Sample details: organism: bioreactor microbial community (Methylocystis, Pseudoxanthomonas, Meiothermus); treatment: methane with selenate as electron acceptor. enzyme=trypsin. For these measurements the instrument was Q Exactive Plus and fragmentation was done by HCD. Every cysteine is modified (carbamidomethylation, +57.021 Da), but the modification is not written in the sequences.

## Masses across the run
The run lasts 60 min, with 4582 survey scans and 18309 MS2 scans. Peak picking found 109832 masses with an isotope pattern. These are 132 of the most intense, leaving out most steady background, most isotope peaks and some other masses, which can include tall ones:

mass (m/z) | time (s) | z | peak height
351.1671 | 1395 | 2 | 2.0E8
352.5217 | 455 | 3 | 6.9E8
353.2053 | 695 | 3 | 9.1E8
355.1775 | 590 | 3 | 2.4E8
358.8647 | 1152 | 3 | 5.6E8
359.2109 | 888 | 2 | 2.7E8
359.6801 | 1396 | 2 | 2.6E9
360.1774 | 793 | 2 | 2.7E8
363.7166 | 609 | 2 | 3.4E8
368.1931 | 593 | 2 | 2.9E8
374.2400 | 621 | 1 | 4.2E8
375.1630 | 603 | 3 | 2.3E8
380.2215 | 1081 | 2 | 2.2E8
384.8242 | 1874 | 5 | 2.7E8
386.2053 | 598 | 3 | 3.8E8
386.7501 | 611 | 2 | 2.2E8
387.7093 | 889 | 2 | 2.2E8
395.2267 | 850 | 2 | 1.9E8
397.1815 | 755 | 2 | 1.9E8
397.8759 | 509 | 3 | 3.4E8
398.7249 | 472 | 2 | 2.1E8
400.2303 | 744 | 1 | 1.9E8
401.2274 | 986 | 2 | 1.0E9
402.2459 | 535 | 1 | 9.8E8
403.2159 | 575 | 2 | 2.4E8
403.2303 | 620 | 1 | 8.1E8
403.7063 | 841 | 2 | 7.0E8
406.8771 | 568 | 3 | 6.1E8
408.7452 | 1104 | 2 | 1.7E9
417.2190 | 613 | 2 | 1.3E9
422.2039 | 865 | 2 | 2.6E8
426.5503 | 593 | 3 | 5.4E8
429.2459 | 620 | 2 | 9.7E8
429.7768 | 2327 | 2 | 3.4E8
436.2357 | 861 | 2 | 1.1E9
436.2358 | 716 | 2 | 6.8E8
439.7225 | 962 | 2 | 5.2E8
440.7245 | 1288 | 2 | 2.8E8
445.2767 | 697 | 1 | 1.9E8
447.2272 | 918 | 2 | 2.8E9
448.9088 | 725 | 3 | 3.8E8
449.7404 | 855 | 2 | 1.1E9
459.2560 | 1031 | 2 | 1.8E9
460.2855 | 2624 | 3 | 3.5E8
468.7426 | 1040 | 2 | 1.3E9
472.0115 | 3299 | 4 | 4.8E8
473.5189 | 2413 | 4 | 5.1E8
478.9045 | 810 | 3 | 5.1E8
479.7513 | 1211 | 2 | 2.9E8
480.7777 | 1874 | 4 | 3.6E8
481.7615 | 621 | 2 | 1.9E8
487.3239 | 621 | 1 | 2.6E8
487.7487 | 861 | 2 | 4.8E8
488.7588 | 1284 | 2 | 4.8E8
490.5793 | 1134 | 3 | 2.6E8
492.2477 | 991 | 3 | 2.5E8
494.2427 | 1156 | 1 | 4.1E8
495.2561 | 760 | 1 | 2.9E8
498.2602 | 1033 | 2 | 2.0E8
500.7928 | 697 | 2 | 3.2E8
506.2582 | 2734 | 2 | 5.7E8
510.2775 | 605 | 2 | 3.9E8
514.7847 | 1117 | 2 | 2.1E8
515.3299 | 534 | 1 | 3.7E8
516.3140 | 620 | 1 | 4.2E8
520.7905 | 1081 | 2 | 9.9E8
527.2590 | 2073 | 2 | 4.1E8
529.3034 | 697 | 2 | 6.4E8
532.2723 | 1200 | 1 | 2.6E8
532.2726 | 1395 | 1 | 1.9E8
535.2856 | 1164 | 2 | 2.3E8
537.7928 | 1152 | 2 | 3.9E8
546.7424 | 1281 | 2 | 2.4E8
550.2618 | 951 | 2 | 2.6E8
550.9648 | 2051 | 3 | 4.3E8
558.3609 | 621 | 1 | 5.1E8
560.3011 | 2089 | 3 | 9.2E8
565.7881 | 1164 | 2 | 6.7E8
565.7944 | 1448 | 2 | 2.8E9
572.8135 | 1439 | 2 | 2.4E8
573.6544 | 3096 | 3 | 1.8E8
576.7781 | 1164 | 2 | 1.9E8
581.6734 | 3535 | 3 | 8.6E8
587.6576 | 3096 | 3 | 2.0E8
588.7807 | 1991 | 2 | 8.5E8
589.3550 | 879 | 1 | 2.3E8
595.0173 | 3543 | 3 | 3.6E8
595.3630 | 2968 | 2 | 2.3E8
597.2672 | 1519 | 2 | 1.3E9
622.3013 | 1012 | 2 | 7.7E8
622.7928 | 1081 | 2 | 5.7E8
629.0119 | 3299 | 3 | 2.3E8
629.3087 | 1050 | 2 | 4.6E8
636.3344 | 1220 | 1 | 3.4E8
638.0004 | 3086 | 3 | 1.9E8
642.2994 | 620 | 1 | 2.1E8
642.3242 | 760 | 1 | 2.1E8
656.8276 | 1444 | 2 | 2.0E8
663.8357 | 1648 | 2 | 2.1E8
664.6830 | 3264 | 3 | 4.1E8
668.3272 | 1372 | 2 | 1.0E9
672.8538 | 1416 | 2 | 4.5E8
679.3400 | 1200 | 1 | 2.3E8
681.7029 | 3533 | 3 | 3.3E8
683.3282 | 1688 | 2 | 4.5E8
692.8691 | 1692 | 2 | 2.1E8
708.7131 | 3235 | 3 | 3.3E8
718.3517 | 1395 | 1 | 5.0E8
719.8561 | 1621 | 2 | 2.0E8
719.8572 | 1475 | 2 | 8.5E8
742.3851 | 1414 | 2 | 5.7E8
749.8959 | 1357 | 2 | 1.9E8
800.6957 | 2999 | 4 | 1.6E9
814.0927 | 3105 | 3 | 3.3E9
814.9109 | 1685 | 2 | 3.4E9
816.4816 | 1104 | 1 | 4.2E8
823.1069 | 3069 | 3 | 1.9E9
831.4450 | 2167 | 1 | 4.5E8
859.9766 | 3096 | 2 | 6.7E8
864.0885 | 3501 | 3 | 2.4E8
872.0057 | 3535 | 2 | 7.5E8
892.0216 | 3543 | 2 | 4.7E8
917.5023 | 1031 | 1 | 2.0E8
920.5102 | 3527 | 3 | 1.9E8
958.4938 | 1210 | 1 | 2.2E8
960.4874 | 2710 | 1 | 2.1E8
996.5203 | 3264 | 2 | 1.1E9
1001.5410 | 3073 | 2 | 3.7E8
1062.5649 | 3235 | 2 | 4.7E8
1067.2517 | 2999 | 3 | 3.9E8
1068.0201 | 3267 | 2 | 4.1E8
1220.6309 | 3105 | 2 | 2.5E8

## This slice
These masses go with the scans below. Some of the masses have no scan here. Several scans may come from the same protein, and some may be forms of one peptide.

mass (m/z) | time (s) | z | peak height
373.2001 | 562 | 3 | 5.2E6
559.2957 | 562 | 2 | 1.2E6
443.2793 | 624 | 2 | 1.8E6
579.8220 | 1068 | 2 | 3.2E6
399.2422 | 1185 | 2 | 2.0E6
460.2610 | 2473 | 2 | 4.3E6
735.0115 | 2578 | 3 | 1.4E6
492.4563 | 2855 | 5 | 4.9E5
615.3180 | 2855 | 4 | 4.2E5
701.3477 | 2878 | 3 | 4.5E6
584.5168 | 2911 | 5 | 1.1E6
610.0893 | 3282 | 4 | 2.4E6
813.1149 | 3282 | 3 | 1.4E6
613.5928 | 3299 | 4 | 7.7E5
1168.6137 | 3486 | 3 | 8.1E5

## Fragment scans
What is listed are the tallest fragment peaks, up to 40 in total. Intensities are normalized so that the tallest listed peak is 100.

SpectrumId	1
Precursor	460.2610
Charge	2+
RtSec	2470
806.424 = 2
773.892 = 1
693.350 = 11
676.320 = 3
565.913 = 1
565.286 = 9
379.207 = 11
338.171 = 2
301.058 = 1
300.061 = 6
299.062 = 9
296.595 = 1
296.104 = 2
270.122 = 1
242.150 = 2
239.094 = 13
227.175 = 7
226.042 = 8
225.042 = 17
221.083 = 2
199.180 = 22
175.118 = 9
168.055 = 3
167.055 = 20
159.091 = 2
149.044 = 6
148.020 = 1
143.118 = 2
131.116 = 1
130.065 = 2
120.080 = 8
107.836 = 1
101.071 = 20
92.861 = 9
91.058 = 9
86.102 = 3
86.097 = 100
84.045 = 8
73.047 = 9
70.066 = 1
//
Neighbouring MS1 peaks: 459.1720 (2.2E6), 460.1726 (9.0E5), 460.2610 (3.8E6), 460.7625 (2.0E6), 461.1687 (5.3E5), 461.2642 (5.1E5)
Fragment assignments:
Imm-Q-NH3	84.045
Imm-L/I	86.097
Imm-Q	101.071
Imm-F	120.080
Imm-W	159.091
y1	175.118
a2	199.180
b2	227.175
int LQ	242.150
y3	379.207
y4	565.286
y5-NH3	676.320
y5	693.350
y6	806.424
Candidates:
* LLQWGFR | probable, 95%
Source protein: serine-type D-Ala-D-Ala carboxypeptidase (F7D13_00470, A0ABX6EES0, Methylocystis rosea)

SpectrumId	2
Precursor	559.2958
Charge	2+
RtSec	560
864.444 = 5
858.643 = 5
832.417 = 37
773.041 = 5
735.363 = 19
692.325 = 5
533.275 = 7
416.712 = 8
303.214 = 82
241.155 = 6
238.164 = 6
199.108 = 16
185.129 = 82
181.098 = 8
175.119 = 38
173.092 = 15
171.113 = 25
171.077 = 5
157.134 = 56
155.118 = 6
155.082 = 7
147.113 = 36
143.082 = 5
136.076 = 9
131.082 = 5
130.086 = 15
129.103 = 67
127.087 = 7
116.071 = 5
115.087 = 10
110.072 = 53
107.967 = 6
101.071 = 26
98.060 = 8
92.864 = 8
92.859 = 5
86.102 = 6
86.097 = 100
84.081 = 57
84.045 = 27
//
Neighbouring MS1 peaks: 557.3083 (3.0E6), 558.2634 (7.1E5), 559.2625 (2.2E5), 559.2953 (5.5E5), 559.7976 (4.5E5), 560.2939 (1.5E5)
Fragment assignments:
Imm-K-NH3	84.081
Imm-L/I	86.097
int AT-H2O	155.082
a2	157.134
int TP-CO	171.113
int AT	173.092
y1	175.119
int TP-H2O	181.098
b2	185.129
int TP	199.108
y2	303.214
y7^2	416.712
y6	735.363
y7	832.417
Candidates:
* LATPTTDDKR | confident, 99%
Source protein: Tryptophan synthase alpha chain (trpA, A0A9W6GWC2, Methylocystis echinoides)

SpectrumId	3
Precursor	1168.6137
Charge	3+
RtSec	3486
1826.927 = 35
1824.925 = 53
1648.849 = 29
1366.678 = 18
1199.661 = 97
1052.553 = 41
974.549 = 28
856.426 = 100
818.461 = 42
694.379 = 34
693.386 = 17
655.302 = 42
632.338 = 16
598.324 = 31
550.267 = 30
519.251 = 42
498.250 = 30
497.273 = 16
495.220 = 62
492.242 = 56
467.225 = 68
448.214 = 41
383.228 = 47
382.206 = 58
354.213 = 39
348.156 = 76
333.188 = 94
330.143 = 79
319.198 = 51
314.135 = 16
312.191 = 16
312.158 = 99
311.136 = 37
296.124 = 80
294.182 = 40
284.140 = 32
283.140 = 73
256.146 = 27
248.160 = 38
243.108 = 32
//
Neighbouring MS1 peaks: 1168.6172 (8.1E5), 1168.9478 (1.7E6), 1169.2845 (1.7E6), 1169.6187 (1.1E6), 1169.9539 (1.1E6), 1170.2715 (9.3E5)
Fragment assignments:
y2	248.160
y3	319.198
y8	818.461
y10	974.549
y20-H2O^2	1052.553
y12	1199.661
y17	1824.925
Candidates:
* IGIGASGGAWPVDPTIAIPSYFMPQGVSADLIATK selected as M+3 | possible, 60%
Source protein: Acetyl-CoA acetyltransferase (LMG27198_34820, A0A9W6LT89, Methylocystis echinoides), if the peptide is right

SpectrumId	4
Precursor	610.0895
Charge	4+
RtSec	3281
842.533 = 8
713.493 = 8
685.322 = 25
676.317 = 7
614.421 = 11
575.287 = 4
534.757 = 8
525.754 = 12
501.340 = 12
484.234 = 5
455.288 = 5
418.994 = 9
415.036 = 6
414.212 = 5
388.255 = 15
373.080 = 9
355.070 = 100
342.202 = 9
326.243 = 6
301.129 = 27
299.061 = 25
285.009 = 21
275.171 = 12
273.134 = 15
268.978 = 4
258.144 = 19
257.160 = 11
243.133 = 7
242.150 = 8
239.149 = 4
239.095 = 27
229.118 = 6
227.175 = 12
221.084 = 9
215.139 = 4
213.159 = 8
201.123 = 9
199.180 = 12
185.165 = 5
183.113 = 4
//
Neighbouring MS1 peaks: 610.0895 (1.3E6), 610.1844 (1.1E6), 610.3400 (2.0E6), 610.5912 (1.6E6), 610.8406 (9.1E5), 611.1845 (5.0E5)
Fragment assignments:
y2-H2O	257.160
y2-NH3	258.144
a2	273.134
y2	275.171
b2	301.129
int VLL	326.243
int DLL	342.202
y3	388.255
b3	414.212
int LLEV	455.288
b8^2	484.234
y4	501.340
b9-H2O^2	525.754
b9^2	534.757
b10-H2O^2	575.287
y5	614.421
b12-H2O^2	676.317
b12^2	685.322
y6	713.493
y7	842.533
Candidates:
* HYIVSHTETVSDLLEVLLLQK | confident, 99%
Source protein: Phosphoenolpyruvate carboxylase (ppc, A0A9W6LQN1, Methylocystis echinoides)

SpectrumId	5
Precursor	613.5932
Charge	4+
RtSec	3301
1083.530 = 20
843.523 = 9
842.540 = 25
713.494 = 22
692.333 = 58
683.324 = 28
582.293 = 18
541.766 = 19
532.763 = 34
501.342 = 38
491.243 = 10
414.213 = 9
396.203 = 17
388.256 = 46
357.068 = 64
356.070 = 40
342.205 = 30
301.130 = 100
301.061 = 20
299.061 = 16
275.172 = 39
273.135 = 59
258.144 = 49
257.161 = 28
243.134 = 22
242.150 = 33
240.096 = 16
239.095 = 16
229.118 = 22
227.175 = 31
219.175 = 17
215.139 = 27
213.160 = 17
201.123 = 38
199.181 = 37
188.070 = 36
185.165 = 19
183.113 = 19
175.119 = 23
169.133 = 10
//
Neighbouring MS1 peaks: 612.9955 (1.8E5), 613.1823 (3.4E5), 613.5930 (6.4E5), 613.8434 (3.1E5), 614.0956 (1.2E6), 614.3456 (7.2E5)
Fragment assignments:
int IS-H2O	183.113
int VL-CO	185.165
int II-CO	199.181
int IS	201.123
int VL	213.160
int LE-CO	215.139
int II	227.175
int DL	229.118
int LQ	242.150
int LE	243.134
y2-H2O	257.161
y2-NH3	258.144
a2	273.135
y2	275.172
b2	301.130
int DLL	342.205
y3	388.256
b3-H2O	396.203
b3	414.213
b8^2	491.243
y4	501.342
b9-H2O^2	532.763
b9^2	541.766
b10-H2O^2	582.293
b12-H2O^2	683.324
b12^2	692.333
y6	713.494
y7	842.540
Candidates:
* HYIISHTETVSDLLEVLLLQK | confident, 99%
Source protein: a variant or close relative of Phosphoenolpyruvate carboxylase (ppc, A0A9W6LQN1, Methylocystis echinoides)

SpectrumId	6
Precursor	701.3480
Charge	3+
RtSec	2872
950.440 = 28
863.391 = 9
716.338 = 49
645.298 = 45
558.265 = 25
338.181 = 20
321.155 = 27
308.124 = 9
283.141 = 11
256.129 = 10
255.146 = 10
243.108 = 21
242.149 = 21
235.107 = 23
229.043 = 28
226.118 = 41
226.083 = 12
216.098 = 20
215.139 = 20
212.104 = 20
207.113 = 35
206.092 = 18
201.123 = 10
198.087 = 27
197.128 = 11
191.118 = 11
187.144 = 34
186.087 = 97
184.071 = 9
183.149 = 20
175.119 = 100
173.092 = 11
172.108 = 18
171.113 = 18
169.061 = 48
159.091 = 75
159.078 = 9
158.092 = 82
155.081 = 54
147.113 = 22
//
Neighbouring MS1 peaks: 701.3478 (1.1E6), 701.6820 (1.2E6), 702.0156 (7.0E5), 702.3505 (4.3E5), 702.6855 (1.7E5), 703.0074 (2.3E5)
Fragment assignments: no ion series assigned
Candidates: no confident match

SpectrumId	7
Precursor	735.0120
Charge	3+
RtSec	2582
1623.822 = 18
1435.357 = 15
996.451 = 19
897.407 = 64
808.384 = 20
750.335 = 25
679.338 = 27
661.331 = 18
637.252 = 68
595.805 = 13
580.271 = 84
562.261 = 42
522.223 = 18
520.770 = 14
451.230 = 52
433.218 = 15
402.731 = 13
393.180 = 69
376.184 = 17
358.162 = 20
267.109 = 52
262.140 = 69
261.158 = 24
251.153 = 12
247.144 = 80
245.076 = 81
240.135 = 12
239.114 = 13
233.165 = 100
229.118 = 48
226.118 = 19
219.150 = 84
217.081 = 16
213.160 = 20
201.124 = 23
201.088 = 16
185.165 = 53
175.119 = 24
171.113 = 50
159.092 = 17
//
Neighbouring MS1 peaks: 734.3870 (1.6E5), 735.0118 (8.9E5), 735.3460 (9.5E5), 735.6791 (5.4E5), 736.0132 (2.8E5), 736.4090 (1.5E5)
Fragment assignments:
int GI	171.113
int IV-CO	185.165
b2	201.088
int EV-CO	201.124
int IV	213.160
int DE-CO	217.081
int VF-CO	219.150
b4^2	226.118
int EV	229.118
int FI-CO	233.165
int HE-CO	239.114
int DE	245.076
int VF	247.144
int IH	251.153
int FI	261.158
y2	262.140
int HE	267.109
int EVE	358.162
int FID	376.184
y3	393.180
b4-H2O	433.218
b4	451.230
y4	522.223
b5-H2O	562.261
b5	580.271
y5	637.252
b6-H2O	661.331
b6	679.338
y6	750.335
b7	808.384
y7	897.407
Candidates:
* EAIHEVENN[Deamidated]GIVFIDEMDK | likely, 80%
* EAIHEVEN[Deamidated]NGIVFIDEMDK | unlikely, 10%
Source protein: ATP-dependent protease ATPase subunit HslU (hslU, A0A9W6GT50, Methylocystis echinoides)

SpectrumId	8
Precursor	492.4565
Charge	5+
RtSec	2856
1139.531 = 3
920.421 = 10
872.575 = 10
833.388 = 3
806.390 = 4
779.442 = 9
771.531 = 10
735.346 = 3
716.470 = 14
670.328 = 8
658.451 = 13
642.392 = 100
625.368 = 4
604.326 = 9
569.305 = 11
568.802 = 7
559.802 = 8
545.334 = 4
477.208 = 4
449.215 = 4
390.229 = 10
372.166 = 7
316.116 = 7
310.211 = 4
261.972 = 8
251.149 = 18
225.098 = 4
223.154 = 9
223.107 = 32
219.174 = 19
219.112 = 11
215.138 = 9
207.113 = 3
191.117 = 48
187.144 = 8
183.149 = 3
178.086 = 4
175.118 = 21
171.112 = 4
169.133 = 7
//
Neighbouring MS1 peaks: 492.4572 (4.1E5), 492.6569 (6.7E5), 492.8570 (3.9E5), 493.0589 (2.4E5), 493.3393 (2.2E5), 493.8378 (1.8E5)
Fragment assignments:
y1	175.118
a2	191.117
b2	219.112
int HL-CO	223.154
int SH	225.098
int HL	251.149
int AED	316.116
int FSH	372.166
y6^2	390.229
y4	545.334
y9-H2O^2	559.802
y9^2	568.802
y10^2	604.326
y5-NH3	625.368
y5	642.392
y6	779.442
Candidates:
* AFSYFSHLANIAEDLHPLKER | probable, 90%
Source protein: Phosphoenolpyruvate carboxylase (ppc, A0A9W6LQN1, Methylocystis echinoides)

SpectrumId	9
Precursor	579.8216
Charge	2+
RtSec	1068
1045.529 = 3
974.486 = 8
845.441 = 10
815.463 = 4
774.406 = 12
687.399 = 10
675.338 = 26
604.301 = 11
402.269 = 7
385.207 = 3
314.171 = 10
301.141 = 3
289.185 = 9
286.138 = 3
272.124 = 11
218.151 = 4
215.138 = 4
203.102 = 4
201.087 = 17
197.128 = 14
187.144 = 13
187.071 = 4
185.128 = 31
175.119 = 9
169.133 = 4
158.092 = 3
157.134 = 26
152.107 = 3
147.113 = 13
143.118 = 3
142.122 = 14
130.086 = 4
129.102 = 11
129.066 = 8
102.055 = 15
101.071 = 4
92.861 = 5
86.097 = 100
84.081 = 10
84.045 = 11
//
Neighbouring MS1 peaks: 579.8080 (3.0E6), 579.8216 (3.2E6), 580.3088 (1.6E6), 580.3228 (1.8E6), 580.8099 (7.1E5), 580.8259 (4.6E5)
Fragment assignments:
Imm-E-H2O	84.045
Imm-K-NH3	84.081
Imm-L/I	86.097
Imm-Q	101.071
Imm-E	102.055
y1-H2O	129.102
y1-NH3	130.086
y1	147.113
a2	187.144
b2-H2O	197.128
b2	215.138
y2	218.151
int GEV	286.138
y3	289.185
y4	402.269
y7	687.399
y8	815.463
Candidates:
* LTEQGEVIAAK | confident, 99%
Source protein: Phosphoenolpyruvate carboxylase (ppc, A0A9W6LQN1, Methylocystis echinoides)

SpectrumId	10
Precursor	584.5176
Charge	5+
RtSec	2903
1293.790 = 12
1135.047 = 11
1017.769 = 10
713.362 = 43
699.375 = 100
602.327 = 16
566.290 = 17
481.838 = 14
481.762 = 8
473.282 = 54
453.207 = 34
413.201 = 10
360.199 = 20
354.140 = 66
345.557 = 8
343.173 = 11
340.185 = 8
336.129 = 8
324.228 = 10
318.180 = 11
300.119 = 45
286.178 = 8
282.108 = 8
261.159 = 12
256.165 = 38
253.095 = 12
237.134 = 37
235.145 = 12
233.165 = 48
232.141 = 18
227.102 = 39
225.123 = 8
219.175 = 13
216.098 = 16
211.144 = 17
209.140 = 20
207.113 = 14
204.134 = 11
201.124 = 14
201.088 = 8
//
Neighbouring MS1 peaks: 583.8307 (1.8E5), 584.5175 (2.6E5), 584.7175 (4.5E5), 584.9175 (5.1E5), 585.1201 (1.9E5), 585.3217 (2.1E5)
Fragment assignments:
int HV-CO	209.140
int LP	211.144
int ASG	216.098
int PE	227.102
y2	232.141
int LF-CO	233.165
int HV	237.134
int DH	253.095
int LF	261.159
int PSD-H2O	282.108
int PSD	300.119
int LLP	324.228
b3-H2O	336.129
int LPE	340.185
y3-NH3	343.173
b3	354.140
y3	360.199
int PSDL	413.201
b4	453.207
y4	473.282
b5	566.290
y5	602.327
y6	699.375
b6	713.362
Candidates:
* TDHVLFIASGAFHVAKPSDLLPELQGR | probable, 90%
Source protein: ATP-dependent protease ATPase subunit HslU (hslU, A0A9W6GT50, Methylocystis echinoides)

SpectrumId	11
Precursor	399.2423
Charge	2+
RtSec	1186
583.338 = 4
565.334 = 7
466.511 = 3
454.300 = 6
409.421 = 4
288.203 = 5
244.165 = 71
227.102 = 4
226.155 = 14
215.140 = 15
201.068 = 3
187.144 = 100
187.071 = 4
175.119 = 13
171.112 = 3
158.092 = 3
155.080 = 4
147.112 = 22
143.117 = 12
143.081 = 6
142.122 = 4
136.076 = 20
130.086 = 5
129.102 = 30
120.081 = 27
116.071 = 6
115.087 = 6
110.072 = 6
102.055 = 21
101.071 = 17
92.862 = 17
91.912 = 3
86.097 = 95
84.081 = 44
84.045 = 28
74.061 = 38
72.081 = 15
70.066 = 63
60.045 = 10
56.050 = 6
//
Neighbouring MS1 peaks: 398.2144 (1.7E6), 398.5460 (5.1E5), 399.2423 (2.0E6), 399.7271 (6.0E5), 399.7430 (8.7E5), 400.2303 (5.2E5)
Fragment assignments:
Imm-P	70.066
a1	74.061
Imm-E-H2O	84.045
Imm-K-NH3	84.081
Imm-L/I	86.097
Imm-E	102.055
y1-H2O	129.102
y1-NH3	130.086
y1	147.112
a2	187.144
b2	215.140
y2-H2O	226.155
int EP	227.102
y2	244.165
y4	454.300
y5-H2O	565.334
y5	583.338
Candidates:
* TLEPLPK | probable, 90%
Source protein: SufE family protein (EHO51_03160, A0A3G8MB82, Methylocystis rosea)

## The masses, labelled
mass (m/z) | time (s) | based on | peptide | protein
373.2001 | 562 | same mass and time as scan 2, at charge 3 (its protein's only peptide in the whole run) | LATPTTDDKR | trpA (rests on one peptide)
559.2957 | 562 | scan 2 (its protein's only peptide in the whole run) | LATPTTDDKR | trpA (rests on one peptide)
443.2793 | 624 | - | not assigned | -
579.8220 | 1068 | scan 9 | LTEQGEVIAAK | ppc
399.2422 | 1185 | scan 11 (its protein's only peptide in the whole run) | TLEPLPK | SufE family protein (A0A3G8MB82) (rests on one peptide)
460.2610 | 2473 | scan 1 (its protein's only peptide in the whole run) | LLQWGFR | serine-type D-Ala-D-Ala carboxypeptidase (A0ABX6EES0) (rests on one peptide)
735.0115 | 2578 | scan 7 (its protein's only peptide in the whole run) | EAIHEVENN[Deamidated]GIVFIDEMDK (uncertain) | hslU (rests on one peptide)
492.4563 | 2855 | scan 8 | AFSYFSHLANIAEDLHPLKER | ppc
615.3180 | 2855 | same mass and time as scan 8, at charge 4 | AFSYFSHLANIAEDLHPLKER | ppc
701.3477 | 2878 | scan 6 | not assigned | -
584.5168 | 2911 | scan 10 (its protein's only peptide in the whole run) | TDHVLFIASGAFHVAKPSDLLPELQGR | hslU (rests on one peptide)
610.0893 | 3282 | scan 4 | HYIVSHTETVSDLLEVLLLQK | ppc
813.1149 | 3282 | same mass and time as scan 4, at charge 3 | HYIVSHTETVSDLLEVLLLQK | ppc
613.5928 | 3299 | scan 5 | HYIISHTETVSDLLEVLLLQK | a variant or close relative of ppc
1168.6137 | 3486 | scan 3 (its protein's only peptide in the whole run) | IGIGASGGAWPVDPTIAIPSYFMPQGVSADLIATK selected as M+3 (uncertain) | Acetyl-CoA acetyltransferase (A0A9W6LT89), if the peptide is right (rests on one peptide)

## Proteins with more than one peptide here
- Scans 4, 5, 8 and 9: 4 peptides of Phosphoenolpyruvate carboxylase (ppc, A0A9W6LQN1, Methylocystis echinoides) or of its close relatives.
- Scans 7 and 10: 2 peptides of ATP-dependent protease ATPase subunit HslU (hslU, A0A9W6GT50, Methylocystis echinoides). These scans cover residues 234-252 and 291-317 of its 435 residues.